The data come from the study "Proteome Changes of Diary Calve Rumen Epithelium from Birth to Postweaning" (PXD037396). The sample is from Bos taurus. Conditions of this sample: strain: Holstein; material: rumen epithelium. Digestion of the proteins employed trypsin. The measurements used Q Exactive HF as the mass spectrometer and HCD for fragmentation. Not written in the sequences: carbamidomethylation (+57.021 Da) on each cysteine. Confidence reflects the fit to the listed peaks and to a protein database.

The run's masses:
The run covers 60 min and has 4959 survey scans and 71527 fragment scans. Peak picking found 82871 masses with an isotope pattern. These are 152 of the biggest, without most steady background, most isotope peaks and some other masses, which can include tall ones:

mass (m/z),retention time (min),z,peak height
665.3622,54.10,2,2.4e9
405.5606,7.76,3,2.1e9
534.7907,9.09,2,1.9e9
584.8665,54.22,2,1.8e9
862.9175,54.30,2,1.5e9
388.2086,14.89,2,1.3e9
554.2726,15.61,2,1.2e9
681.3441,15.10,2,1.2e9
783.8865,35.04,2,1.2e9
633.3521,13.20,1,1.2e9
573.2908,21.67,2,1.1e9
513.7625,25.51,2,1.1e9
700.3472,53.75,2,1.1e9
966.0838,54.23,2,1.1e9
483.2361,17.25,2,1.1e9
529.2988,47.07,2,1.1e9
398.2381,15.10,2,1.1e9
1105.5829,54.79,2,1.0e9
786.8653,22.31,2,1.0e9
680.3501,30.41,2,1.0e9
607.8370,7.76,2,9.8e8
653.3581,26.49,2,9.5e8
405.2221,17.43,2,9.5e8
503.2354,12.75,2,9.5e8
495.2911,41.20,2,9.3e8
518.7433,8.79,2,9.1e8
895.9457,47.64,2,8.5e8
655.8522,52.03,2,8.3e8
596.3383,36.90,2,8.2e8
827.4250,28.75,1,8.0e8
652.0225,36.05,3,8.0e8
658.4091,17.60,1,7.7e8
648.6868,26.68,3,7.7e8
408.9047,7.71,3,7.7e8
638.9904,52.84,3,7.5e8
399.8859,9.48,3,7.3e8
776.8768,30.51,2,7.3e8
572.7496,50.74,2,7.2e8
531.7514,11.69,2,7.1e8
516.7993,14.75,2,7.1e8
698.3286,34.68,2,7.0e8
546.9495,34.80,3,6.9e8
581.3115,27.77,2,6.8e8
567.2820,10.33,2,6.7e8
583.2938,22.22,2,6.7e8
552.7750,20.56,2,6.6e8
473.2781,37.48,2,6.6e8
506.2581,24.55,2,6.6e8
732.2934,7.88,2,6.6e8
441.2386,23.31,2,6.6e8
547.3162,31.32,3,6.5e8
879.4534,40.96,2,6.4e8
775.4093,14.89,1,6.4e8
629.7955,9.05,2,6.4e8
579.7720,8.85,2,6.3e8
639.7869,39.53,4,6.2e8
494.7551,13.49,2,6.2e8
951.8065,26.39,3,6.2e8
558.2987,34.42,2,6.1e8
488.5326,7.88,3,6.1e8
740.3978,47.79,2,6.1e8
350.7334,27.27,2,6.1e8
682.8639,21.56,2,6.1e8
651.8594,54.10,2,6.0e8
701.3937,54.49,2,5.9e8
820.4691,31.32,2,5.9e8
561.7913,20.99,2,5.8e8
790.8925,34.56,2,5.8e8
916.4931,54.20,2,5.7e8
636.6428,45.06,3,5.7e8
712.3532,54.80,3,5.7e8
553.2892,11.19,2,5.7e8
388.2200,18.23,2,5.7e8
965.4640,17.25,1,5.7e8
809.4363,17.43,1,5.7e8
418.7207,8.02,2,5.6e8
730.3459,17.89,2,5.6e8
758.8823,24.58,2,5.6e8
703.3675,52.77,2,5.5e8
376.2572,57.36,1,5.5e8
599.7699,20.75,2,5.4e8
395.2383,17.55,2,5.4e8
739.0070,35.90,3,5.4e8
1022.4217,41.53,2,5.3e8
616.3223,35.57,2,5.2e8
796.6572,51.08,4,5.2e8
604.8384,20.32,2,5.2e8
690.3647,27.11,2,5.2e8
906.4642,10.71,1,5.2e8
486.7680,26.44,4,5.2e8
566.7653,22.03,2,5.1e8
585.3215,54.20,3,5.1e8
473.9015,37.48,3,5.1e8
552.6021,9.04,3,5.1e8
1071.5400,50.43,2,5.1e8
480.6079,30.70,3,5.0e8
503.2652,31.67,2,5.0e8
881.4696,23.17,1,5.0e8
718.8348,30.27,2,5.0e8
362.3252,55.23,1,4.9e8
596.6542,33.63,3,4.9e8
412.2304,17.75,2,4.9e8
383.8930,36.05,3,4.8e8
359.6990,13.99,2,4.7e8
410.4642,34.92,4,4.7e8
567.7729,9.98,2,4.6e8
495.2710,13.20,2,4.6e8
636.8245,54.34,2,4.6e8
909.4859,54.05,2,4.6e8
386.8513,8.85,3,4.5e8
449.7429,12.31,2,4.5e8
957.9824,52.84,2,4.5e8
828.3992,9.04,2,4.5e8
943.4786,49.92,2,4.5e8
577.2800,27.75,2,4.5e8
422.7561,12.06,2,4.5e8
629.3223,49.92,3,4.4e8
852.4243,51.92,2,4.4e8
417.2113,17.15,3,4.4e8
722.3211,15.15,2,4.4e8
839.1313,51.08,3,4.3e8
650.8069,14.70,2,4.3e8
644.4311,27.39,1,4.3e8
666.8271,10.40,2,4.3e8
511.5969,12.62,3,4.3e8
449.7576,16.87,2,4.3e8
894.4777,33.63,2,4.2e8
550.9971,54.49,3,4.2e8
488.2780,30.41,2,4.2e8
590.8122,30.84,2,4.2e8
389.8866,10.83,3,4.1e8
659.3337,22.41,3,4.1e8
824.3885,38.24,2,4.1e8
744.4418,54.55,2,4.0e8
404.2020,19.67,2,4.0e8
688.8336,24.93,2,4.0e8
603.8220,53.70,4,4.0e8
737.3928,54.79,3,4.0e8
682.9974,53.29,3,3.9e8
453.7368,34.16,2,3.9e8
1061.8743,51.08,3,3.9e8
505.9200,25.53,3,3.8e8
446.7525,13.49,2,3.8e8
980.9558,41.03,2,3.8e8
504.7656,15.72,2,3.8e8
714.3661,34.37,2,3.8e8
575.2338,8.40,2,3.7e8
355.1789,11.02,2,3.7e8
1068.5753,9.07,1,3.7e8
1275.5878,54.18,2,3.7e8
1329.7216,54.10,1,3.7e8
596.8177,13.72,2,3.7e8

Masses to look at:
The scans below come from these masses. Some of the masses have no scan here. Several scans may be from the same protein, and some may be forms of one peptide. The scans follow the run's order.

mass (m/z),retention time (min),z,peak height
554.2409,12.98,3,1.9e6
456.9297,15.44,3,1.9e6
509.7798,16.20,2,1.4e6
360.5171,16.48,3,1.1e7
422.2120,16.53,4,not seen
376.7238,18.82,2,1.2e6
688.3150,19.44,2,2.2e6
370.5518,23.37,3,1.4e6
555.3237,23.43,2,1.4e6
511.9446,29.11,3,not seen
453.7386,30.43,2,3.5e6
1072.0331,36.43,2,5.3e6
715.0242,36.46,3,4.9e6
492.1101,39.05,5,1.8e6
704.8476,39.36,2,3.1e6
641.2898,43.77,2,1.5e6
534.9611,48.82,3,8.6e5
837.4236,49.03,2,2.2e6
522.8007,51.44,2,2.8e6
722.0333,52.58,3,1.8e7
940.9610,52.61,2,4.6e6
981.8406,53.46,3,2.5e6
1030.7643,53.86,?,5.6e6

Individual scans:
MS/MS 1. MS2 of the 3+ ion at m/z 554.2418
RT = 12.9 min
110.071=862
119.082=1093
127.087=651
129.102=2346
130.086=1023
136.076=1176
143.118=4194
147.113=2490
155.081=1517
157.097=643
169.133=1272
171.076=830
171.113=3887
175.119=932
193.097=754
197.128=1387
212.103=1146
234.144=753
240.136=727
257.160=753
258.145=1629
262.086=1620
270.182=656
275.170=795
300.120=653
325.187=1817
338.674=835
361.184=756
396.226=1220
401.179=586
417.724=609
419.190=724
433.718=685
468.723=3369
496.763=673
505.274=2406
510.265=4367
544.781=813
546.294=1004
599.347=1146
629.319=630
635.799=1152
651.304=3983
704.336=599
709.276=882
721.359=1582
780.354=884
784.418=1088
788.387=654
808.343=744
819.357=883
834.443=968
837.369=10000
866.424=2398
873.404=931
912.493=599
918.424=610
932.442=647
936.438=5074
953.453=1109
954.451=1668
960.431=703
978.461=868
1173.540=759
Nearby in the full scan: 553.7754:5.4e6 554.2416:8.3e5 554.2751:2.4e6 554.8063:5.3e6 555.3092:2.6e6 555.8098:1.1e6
Proposed peptides:
1. TCEPGYSPSYKEDK (fairly high, 90%)
From: Cathepsin B (CTSB, P07688)
Ions assigned: 129.102 is y1-H2O, 130.086 is y1-NH3, 136.076 is imm(Y), 147.113 is y1, 262.086 is b2, 433.718 is y7++, 468.723 is y8-NH3++, 635.799 is y11++, 866.424 is y7, 936.438 is y8-NH3, 953.453 is y8, 1173.540 is y10

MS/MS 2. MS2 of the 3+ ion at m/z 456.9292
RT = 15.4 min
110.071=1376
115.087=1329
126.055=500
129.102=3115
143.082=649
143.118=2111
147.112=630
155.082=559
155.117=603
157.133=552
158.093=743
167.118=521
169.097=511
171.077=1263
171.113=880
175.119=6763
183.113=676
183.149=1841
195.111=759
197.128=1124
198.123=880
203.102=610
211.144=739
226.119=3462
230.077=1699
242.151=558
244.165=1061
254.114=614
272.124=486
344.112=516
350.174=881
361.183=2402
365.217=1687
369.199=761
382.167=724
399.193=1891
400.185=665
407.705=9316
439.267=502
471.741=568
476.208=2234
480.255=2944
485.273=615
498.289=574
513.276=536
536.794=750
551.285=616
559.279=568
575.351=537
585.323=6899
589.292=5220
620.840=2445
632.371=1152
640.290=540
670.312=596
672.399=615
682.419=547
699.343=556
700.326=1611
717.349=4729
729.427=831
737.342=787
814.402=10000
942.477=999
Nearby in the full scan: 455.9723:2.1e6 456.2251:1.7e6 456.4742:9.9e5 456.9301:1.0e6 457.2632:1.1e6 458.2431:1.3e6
Proposed peptides:
1. KAPLPFRPASER (high, 99%)
From: Tankyrase 1 binding protein 1 (TNKS1BP1, A0A3Q1N4H7)
Ions assigned: 158.093 is y1-NH3, 175.119 is y1, 183.113 is b2-NH3, 197.128 is b4-NH3++, 471.741 is y8-NH3++, 480.255 is y8++, 536.794 is y9++, 559.279 is y5, 585.323 is y10++, 620.840 is y11++, 942.477 is y8-NH3

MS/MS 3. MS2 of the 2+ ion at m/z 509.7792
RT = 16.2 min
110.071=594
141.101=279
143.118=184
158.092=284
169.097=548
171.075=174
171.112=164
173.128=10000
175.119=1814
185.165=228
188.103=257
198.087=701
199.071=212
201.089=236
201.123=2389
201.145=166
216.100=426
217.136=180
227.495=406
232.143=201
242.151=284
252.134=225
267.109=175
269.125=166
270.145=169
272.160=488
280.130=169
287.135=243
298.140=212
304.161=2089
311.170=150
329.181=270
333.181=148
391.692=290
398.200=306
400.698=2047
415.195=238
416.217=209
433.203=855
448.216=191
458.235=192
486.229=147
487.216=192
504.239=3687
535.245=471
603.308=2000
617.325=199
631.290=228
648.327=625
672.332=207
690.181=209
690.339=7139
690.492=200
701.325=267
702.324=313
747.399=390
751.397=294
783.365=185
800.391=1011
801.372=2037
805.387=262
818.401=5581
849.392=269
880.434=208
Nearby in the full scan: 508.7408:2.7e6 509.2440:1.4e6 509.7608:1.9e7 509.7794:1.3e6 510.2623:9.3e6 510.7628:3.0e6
Proposed peptides:
1. TVAVITSDGR (low, 60%)
From: U6 snRNA-associated Sm-like protein LSm8 (LSM8, Q3ZCE0), if the peptide is right
Ions assigned: 158.092 is y1-NH3, 173.128 is a2, 175.119 is y1, 201.123 is b2, 232.143 is y2, 272.160 is b3, 535.245 is y5, 648.327 is y6, 747.399 is y7
Probably mixed in: SLQSVAEER (2+, m/z 509.76): 304.161 is y2, 329.181 is b3, 433.203 is y3, 504.239 is y4, 603.308 is y5, 690.339 is y6, 818.401 is y7

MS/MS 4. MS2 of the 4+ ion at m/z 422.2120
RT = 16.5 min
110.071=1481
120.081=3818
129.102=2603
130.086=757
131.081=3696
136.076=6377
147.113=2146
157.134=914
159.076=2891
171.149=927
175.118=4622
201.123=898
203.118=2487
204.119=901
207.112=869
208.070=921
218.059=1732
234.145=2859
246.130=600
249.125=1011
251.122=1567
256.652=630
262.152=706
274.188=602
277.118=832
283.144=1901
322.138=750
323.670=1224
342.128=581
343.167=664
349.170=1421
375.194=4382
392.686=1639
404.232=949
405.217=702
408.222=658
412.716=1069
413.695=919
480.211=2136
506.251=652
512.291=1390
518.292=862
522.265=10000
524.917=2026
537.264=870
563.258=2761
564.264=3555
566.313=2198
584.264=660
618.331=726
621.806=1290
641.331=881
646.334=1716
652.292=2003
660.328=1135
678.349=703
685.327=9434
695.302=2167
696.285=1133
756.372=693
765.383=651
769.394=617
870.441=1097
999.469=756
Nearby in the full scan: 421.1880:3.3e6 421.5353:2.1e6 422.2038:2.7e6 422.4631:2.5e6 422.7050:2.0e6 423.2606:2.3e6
Proposed peptides:
1. LGCLDKETQEHLSR (fairly high, 90%)
From: Epiplakin 1 (EPPK1, A0A3Q1LMV9)
Ions assigned: 110.071 is imm(H), 175.118 is y1, 256.652 is y4++, 262.152 is y2, 512.291 is y4, 524.917 is y13+++, 621.806 is y10++, 641.331 is y5, 678.349 is y11++, 756.372 is b13++, 769.394 is y6, 870.441 is y7, 999.469 is y8

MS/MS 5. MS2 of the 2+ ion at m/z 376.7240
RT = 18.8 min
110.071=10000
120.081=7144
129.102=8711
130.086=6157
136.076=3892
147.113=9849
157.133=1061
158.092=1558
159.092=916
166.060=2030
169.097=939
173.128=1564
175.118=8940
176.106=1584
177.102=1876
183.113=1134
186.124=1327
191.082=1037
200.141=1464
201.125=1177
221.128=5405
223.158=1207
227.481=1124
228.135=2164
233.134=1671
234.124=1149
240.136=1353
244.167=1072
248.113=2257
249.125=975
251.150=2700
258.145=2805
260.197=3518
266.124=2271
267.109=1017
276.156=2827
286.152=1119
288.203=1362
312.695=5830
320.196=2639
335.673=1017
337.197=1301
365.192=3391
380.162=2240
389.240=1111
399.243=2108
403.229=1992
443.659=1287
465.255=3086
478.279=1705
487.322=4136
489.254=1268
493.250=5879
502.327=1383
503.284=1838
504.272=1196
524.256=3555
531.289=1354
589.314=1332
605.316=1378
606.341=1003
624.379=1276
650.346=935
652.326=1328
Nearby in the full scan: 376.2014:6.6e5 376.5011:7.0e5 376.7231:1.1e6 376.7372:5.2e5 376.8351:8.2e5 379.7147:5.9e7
Proposed peptides: none found

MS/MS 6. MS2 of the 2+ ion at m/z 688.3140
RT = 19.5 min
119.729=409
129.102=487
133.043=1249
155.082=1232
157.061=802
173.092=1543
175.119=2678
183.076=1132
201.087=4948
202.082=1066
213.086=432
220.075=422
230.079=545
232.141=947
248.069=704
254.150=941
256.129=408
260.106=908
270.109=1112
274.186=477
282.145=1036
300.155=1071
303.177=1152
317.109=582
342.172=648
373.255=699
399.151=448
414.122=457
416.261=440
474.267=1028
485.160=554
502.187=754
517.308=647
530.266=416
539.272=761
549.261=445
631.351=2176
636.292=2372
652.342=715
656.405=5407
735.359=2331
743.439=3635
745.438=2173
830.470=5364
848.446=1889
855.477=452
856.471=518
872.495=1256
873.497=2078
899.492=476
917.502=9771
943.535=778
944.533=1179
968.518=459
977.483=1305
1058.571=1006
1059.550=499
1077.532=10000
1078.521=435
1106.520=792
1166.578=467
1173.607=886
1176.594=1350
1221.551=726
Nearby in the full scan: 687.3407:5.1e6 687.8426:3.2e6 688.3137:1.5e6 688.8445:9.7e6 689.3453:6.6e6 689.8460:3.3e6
Proposed peptides:
1. GPDEELVSTGSER (fairly high, 90%)
From: Tankyrase 1 binding protein 1 (TNKS1BP1, A0A3Q1N4H7)
Ions assigned: 155.082 is b2, 175.119 is y1, 270.109 is b3, 399.151 is b4, 549.261 is y5, 636.292 is y6, 735.359 is y7, 848.446 is y8, 977.483 is y9, 1106.520 is y10, 1221.551 is y11
Probably mixed in: EAVCSSSPSVVVR (2+, m/z 688.84): 201.087 is b2, 274.186 is y2, 300.155 is b3, 373.255 is y3, 656.405 is y6, 743.439 is y7, 830.470 is y8, 917.502 is y9, 1077.532 is y10, 1176.594 is y11

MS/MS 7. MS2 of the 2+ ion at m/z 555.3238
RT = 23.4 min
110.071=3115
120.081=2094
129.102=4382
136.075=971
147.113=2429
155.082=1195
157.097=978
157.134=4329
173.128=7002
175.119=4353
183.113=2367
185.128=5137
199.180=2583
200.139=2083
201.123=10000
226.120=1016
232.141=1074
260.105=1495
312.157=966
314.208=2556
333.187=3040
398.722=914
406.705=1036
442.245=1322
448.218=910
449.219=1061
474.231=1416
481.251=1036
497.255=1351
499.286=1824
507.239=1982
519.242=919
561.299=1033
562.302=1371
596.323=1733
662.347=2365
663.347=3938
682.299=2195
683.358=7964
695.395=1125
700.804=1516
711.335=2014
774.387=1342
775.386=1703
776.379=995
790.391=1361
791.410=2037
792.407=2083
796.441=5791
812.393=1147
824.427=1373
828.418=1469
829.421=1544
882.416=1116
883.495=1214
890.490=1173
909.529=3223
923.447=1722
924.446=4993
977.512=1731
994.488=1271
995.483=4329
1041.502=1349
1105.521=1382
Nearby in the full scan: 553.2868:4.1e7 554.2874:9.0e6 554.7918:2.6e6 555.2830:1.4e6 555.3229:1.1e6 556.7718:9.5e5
Proposed peptides:
1. SLLLSVQHGR (high, 99%)
From: Epiplakin 1 (EPPK1, A0A3Q1LMV9)
Ions assigned: 110.071 is imm(H), 173.128 is a2, 175.119 is y1, 183.113 is b2-H2O, 201.123 is b2, 232.141 is y2, 314.208 is b3, 398.722 is y7++, 497.255 is y4, 596.323 is y5, 683.358 is y6, 796.441 is y7, 909.529 is y8

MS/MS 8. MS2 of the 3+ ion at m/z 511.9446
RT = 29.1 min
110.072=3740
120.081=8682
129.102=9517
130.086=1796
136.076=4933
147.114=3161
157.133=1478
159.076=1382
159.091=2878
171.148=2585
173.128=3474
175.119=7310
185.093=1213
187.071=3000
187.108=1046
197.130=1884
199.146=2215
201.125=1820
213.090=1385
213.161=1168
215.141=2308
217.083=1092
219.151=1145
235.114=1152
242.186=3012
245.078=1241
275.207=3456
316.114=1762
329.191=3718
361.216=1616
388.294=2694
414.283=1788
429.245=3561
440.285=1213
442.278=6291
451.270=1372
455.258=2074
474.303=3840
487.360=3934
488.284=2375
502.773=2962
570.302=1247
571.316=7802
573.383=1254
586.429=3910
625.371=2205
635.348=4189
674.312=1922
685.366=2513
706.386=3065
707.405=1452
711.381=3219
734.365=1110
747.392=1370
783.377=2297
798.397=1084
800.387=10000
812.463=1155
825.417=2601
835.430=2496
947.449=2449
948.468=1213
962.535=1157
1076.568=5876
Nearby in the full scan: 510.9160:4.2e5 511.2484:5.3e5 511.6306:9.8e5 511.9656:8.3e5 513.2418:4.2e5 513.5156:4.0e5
Proposed peptides:
1. ISEKPGADYVLSVR (high, 99%)
From: Tyrosine-protein kinase (PTK6, E1BNA8)
Ions assigned: 136.076 is imm(Y), 173.128 is a2, 175.119 is y1, 201.125 is b2, 361.216 is y3, 474.303 is y4, 573.383 is y5, 798.397 is b8, 1076.568 is y10
Probably mixed in: RATLENDFVVLKK (3+, m/z 511.63): 147.114 is y1, 275.207 is y2, 329.191 is b3, 388.294 is y3, 442.278 is b4, 487.360 is y4, 571.316 is b5, 586.429 is y5, 685.366 is b6, 800.387 is b7

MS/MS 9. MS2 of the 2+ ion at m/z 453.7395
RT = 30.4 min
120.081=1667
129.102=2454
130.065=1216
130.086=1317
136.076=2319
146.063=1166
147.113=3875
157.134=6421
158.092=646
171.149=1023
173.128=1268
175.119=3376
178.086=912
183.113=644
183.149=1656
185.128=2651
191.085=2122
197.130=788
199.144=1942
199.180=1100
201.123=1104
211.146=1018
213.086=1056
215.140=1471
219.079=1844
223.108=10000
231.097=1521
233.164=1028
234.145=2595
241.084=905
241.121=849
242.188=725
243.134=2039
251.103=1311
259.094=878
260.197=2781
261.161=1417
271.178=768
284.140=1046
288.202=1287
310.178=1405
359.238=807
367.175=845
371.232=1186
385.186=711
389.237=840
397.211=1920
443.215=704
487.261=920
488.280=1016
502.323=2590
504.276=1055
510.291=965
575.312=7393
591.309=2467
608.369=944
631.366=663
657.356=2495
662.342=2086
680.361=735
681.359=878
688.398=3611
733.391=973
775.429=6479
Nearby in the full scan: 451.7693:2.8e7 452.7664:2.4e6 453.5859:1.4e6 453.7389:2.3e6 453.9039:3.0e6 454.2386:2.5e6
Proposed peptides:
1. MSISEALR (high, 99%)
From: Epiplakin 1 (EPPK1, A0A3Q1LMV9)
Ions assigned: 158.092 is y1-NH3, 175.119 is y1, 191.085 is a2, 219.079 is b2, 271.178 is y2-NH3, 288.202 is y2, 359.238 is y3, 488.280 is y4, 575.312 is y5, 688.398 is y6, 775.429 is y7

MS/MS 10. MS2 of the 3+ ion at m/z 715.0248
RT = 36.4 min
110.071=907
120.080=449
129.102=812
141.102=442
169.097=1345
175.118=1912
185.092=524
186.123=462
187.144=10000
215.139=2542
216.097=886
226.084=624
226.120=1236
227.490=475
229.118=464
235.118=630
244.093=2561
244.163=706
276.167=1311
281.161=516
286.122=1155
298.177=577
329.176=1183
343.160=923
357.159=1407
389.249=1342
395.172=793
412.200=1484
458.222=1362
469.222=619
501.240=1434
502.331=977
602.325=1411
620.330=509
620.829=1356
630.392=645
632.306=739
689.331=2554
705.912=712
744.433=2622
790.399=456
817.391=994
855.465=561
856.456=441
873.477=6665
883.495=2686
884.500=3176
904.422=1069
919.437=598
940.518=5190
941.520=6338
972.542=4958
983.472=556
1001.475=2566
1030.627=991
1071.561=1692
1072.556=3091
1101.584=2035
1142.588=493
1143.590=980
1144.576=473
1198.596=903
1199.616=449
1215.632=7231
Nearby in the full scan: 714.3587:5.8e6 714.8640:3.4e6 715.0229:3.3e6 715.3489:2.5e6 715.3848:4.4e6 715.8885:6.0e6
Proposed peptides:
1. LTTIIEEAEAAPSQGGGASGQR (fairly high, 90%)
From: Epiplakin 1 (EPPK1, A0A3Q1LMV9)
Ions assigned: 175.118 is y1, 187.144 is a2, 215.139 is b2, 216.097 is int GAS, 298.177 is b3-H2O, 343.160 is int AEAA, 501.240 is y11++, 632.306 is y7, 689.331 is y8, 817.391 is y9, 904.422 is y10, 983.472 is y11-H2O, 1001.475 is y11, 1071.561 is b10, 1142.588 is b11
Probably mixed in: MGPAMGPALGAGIER (2+, m/z 714.36): 286.122 is b3, 357.159 is b4, 602.325 is y6, 883.495 is y9, 940.518 is y10

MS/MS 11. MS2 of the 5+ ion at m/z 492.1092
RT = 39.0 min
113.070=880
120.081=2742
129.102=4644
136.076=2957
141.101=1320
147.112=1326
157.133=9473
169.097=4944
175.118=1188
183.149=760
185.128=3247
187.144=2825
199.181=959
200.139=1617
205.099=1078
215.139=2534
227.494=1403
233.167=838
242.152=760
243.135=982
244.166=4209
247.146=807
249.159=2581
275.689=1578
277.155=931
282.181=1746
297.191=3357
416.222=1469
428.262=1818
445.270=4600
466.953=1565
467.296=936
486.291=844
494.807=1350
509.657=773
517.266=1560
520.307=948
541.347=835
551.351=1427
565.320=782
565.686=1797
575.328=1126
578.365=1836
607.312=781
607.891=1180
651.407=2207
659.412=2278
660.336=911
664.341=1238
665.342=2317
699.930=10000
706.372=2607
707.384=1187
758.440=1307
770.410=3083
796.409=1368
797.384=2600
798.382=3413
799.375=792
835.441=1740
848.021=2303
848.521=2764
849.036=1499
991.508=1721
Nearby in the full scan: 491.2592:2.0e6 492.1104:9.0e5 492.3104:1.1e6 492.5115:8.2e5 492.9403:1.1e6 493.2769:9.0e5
Proposed peptides:
1. ALPAKPALPAKPSLLVPIGPRPPR (high, 99%)
From: Tankyrase 1 binding protein 1 (TNKS1BP1, A0A3Q1N4H7)
Ions assigned: 157.133 is a2, 175.118 is y1, 185.128 is b2, 282.181 is b3, 297.191 is int PAK, 445.270 is y8++, 466.953 is y13+++, 486.291 is y9-NH3++, 494.807 is y9++, 509.657 is y14+++, 551.351 is y10++, 565.686 is y16+++, 578.365 is b6, 607.891 is y11++, 651.407 is y12++, 659.412 is y19+++, 699.930 is y13++, 848.021 is y16++, 848.521 is y16++ 13C

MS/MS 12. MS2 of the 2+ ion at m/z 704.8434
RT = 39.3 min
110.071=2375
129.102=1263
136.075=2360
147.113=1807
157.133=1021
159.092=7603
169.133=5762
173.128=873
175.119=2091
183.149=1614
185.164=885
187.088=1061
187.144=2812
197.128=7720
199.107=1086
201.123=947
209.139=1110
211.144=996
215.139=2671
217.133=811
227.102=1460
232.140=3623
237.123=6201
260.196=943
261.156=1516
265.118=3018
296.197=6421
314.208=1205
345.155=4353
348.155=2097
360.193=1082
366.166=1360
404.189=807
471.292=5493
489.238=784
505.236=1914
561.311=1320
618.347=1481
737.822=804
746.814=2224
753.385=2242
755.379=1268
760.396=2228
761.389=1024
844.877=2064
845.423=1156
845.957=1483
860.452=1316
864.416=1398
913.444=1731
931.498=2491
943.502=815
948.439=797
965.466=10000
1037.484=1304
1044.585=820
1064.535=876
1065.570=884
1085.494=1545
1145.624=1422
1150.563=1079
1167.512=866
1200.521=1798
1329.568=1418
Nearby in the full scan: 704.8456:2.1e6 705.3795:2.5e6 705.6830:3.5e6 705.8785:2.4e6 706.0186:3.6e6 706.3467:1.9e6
Proposed peptides:
1. SAWVPDYSGGLTR (fairly high, 90%)
From: Tankyrase 1 binding protein 1 (TNKS1BP1, A0A3Q1N4H7)
Ions assigned: 136.075 is imm(Y), 159.092 is imm(W), 175.119 is y1, 345.155 is b3, 753.385 is y7, 948.439 is y9-NH3, 965.466 is y9, 1064.535 is y10
Probably mixed in: TYTIANQFPLNK (2+, m/z 705.37): 147.113 is y1, 261.156 is y2, 265.118 is b2, 366.166 is b3, 471.292 is y4, 931.498 is y8, 1044.585 is y9, 1145.624 is y10

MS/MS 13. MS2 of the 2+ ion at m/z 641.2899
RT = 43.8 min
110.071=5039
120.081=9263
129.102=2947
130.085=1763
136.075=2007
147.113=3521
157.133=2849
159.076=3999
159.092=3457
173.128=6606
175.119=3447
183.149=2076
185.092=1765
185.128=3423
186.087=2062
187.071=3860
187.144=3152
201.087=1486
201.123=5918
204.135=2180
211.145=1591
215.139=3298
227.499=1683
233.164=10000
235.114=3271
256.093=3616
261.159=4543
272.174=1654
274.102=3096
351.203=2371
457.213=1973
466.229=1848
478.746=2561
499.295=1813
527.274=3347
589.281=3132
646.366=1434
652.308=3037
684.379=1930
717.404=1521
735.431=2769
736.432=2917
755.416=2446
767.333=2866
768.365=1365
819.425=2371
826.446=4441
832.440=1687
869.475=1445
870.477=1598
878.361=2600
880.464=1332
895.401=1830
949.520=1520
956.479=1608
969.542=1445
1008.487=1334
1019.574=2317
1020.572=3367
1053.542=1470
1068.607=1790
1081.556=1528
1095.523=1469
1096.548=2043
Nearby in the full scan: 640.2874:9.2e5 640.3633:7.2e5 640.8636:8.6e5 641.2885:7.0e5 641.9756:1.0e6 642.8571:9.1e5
Proposed peptides:
1. DASLQDWDFGK (high, 99%)
From: Tankyrase 1 binding protein 1 (TNKS1BP1, A0A3Q1N4H7)
Ions assigned: 120.081 is imm(F), 129.102 is y1-H2O, 130.085 is y1-NH3, 147.113 is y1, 159.076 is a2, 159.092 is imm(W), 187.071 is b2, 204.135 is y2, 256.093 is b3-H2O, 274.102 is b3, 351.203 is y3, 466.229 is y4, 652.308 is y5, 767.333 is y6, 878.361 is y7-NH3, 895.401 is y7, 1008.487 is y8

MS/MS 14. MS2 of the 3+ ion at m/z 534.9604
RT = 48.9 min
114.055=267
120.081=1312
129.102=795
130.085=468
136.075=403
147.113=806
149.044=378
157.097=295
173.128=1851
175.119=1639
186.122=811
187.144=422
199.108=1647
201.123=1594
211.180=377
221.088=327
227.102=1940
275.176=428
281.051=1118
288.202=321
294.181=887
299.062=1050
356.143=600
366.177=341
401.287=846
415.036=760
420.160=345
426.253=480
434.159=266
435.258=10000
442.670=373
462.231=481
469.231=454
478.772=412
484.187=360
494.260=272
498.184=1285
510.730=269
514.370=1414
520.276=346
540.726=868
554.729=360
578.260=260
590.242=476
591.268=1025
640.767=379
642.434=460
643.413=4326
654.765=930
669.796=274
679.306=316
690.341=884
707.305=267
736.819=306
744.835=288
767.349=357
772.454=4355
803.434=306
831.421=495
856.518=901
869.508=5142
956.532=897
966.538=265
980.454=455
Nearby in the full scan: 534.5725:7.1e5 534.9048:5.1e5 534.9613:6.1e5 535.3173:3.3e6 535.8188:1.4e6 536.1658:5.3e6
Proposed peptides:
1. QVVTAVTTLVEASER (fairly high, 90%)
From: Epiplakin 1 (EPPK1, A0A3Q1LMV9)
Ions assigned: 175.119 is y1, 462.231 is y4, 494.260 is y9-H2O++, 591.268 is y5, 690.341 is y6, 803.434 is y7
Probably mixed in: LSPEELLLR (2+, m/z 535.32): 201.123 is b2, 288.202 is y2, 401.287 is y3, 514.370 is y4, 643.413 is y5, 772.454 is y6, 869.508 is y7

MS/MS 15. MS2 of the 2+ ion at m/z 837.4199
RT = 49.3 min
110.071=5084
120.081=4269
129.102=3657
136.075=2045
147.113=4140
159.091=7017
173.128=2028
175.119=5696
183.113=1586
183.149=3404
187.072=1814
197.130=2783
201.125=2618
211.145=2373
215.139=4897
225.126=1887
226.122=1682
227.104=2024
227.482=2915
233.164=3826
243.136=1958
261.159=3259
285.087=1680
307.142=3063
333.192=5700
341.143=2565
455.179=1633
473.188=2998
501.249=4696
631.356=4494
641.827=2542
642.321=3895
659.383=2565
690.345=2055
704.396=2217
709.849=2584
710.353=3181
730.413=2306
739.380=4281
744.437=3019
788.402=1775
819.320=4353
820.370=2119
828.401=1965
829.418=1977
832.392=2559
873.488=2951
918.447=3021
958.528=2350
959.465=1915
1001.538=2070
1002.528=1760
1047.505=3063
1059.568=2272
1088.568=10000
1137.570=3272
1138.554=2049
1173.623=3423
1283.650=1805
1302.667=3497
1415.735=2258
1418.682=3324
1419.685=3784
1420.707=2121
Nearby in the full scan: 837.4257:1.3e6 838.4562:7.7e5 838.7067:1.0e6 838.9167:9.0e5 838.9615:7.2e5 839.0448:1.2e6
Proposed peptides:
1. ELDDISQEISQLQR (high, 99%)
From: Epidermal growth factor receptor substrate 15-like 1 (EPS15L1, A0A3Q1MMI6)
Ions assigned: 175.119 is y1, 215.139 is a2, 225.126 is b2-H2O, 243.136 is b2, 455.179 is b4-H2O, 473.188 is b4, 631.356 is y5, 744.437 is y6, 873.488 is y7, 1001.538 is y8, 1088.568 is y9

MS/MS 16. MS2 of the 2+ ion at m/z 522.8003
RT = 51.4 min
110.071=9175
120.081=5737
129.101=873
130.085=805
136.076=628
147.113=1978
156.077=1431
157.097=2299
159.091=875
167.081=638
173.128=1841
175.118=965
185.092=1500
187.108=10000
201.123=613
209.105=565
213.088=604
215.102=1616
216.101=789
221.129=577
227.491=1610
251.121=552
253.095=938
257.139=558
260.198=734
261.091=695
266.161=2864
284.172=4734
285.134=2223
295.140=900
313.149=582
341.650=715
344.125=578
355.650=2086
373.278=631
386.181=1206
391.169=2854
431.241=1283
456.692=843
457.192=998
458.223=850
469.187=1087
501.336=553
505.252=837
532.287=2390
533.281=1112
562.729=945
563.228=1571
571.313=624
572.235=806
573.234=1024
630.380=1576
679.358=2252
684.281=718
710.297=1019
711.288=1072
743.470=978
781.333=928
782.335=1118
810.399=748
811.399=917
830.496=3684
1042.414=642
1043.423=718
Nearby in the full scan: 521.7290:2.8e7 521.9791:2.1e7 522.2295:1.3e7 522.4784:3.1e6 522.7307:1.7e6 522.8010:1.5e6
Proposed peptides:
1. DVSLEQLLK (high, 99%)
From: Epiplakin 1 (EPPK1, A0A3Q1LMV9)
Ions assigned: 129.101 is y1-H2O, 130.085 is y1-NH3, 147.113 is y1, 187.108 is a2, 215.102 is b2, 260.198 is y2, 373.278 is y3, 458.223 is int SLEQ, 501.336 is y4, 630.380 is y5, 743.470 is y6, 830.496 is y7
Probably mixed in: PSQMEHAMETMMFTFHK (4+, m/z 521.48): 185.092 is b2, 284.172 is y2, 313.149 is b3, 431.241 is y3, 532.287 is y4, 573.234 is b5, 679.358 is y5, 781.333 is b7, 810.399 is y6

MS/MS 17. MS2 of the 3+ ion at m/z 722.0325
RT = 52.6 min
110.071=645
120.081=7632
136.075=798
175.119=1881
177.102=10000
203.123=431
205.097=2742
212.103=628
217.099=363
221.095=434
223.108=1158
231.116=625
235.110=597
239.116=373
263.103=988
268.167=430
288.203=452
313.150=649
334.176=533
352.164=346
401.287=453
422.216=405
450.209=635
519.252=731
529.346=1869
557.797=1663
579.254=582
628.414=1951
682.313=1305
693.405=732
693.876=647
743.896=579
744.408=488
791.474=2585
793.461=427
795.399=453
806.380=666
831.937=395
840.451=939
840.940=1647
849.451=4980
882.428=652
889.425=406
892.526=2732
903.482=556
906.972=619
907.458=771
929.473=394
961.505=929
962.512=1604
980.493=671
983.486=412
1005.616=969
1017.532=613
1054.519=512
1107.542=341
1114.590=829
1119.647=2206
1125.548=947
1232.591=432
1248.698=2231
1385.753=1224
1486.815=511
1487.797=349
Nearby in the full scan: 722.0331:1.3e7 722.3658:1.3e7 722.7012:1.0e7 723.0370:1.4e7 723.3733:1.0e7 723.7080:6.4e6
Proposed peptides:
1. GFFDPNTHENLTYVQLLR (high, 99%)
From: Epiplakin 1 (EPPK1, A0A3Q1LMV9)
Ions assigned: 110.071 is imm(H), 120.081 is imm(F), 136.075 is imm(Y), 175.119 is y1, 177.102 is a2, 205.097 is b2, 212.103 is int PN, 239.116 is int TH, 263.103 is int FD, 288.203 is y2, 313.150 is int PNT, 352.164 is b3, 401.287 is y3, 450.209 is int PNTH, 529.346 is y4, 579.254 is int PNTHE, 628.414 is y5, 743.896 is y12++, 791.474 is y6, 840.451 is y14-H2O++, 840.940 is y14-NH3++, 849.451 is y14++, 892.526 is y7, 906.972 is y15++, 980.493 is y16++, 1005.616 is y8, 1119.647 is y9, 1248.698 is y10, 1385.753 is y11, 1486.815 is y12

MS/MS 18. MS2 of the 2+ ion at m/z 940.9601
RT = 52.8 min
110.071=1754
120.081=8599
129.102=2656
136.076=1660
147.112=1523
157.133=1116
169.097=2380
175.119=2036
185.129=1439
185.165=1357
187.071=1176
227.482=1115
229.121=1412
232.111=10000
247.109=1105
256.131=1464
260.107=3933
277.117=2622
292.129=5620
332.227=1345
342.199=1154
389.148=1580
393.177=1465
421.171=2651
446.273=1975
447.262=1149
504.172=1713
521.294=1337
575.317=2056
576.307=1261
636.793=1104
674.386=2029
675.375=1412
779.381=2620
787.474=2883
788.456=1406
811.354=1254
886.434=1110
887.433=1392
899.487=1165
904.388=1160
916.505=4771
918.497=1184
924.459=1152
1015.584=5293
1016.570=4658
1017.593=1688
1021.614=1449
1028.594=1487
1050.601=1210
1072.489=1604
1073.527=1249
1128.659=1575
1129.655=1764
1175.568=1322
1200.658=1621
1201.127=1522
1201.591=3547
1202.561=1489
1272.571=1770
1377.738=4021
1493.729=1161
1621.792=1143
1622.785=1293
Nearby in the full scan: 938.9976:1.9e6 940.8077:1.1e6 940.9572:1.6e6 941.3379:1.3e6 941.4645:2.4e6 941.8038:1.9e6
Proposed peptides:
1. CVEDPETGLYMLQVVK (fairly high, 90%)
From: Epiplakin 1 (EPPK1, A0A3Q1LMV9)
Ions assigned: 129.102 is y1-H2O, 136.076 is imm(Y), 147.112 is y1, 232.111 is a2, 260.107 is b2, 389.148 is b3, 504.172 is b4, 1050.601 is y9, 1377.738 is y12, 1621.792 is y14, 1622.785 is y14 13C

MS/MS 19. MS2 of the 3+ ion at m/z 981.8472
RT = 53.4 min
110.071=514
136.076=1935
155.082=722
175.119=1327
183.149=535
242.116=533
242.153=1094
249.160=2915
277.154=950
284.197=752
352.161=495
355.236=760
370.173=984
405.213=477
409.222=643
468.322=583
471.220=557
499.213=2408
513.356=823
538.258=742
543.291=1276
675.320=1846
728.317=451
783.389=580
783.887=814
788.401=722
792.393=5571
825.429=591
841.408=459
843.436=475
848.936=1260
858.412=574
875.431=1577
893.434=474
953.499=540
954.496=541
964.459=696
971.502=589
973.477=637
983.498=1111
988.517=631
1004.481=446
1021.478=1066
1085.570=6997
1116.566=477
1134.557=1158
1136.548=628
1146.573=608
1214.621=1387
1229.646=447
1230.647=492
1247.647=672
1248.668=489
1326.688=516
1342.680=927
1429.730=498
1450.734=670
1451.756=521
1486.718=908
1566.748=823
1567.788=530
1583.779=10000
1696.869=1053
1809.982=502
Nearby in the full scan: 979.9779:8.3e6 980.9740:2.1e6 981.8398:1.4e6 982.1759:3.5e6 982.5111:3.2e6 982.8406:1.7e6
Proposed peptides:
1. YLQGTGCIAGLLLPGSQEPLSIHEAYR (fairly high, 90%)
From: Epiplakin 1 (EPPK1, A0A3Q1LMV9)
Ions assigned: 110.071 is imm(H), 136.076 is imm(Y), 155.082 is int PG, 175.119 is y1, 249.160 is a2, 277.154 is b2, 284.197 is int GLL, 355.236 is int IAGL, 370.173 is int PGSQ, 405.213 is b3, 409.222 is y3, 499.213 is int PGSQE, 538.258 is y4, 543.291 is y9++, 675.320 is y5, 783.389 is y14-H2O++, 783.887 is y14-NH3++, 788.401 is y6, 792.393 is y14++, 848.936 is y15++, 858.412 is y7-NH3, 875.431 is y7, 893.434 is b8, 953.499 is y17-NH3++, 964.459 is b9, 971.502 is y8-NH3, 988.517 is y8, 1021.478 is b10, 1085.570 is y9, 1116.566 is b11-H2O, 1134.557 is b11, 1214.621 is y10, 1229.646 is b12-H2O, 1230.647 is b12-H2O 13C, 1247.647 is b12, 1342.680 is y11, 1429.730 is y12, 1486.718 is y13, 1566.748 is y14-NH3, 1583.779 is y14, 1696.869 is y15, 1809.982 is y16

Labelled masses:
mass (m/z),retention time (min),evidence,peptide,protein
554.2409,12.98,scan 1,TCEPGYSPSYKEDK,CTSB
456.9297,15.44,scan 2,KAPLPFRPASER,TNKS1BP1
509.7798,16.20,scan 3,TVAVITSDGR (uncertain),"LSM8, if the peptide is right"
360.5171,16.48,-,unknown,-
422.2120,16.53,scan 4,LGCLDKETQEHLSR,EPPK1
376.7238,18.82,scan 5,unknown,-
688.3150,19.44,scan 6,GPDEELVSTGSER,TNKS1BP1
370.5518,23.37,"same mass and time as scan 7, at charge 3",SLLLSVQHGR,EPPK1
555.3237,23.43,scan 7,SLLLSVQHGR,EPPK1
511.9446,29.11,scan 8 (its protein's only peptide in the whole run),ISEKPGADYVLSVR,PTK6 (rests on one peptide)
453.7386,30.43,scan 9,MSISEALR,EPPK1
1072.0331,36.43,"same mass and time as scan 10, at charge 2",LTTIIEEAEAAPSQGGGASGQR,EPPK1
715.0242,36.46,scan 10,LTTIIEEAEAAPSQGGGASGQR,EPPK1
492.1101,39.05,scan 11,ALPAKPALPAKPSLLVPIGPRPPR,TNKS1BP1
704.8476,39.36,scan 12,SAWVPDYSGGLTR,TNKS1BP1
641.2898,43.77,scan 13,DASLQDWDFGK,TNKS1BP1
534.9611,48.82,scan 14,QVVTAVTTLVEASER,EPPK1
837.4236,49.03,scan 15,ELDDISQEISQLQR,EPS15L1
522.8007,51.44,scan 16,DVSLEQLLK,EPPK1
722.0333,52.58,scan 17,GFFDPNTHENLTYVQLLR,EPPK1
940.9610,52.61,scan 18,CVEDPETGLYMLQVVK,EPPK1
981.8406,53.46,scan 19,YLQGTGCIAGLLLPGSQEPLSIHEAYR,EPPK1
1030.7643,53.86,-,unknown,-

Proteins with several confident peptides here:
- Scans 2, 6, 11, 12 and 13: 5 peptides of Tankyrase 1 binding protein 1 (TNKS1BP1, A0A3Q1N4H7). These scans cover residues 19-31, 46-69, 144-155, 1002-1012 and 1061-1073 of its 1774 residues.
- Scans 4, 7, 9, 10, 14, 16, 17, 18 and 19: 9 peptides of Epiplakin 1 (EPPK1, A0A3Q1LMV9). These scans cover residues 420-433, 605-631, 816-825, 1499-1513, 1584-1591, 1745-1760, 1820-1828, 2383-2400 and 2564-2585 of its 3449 residues.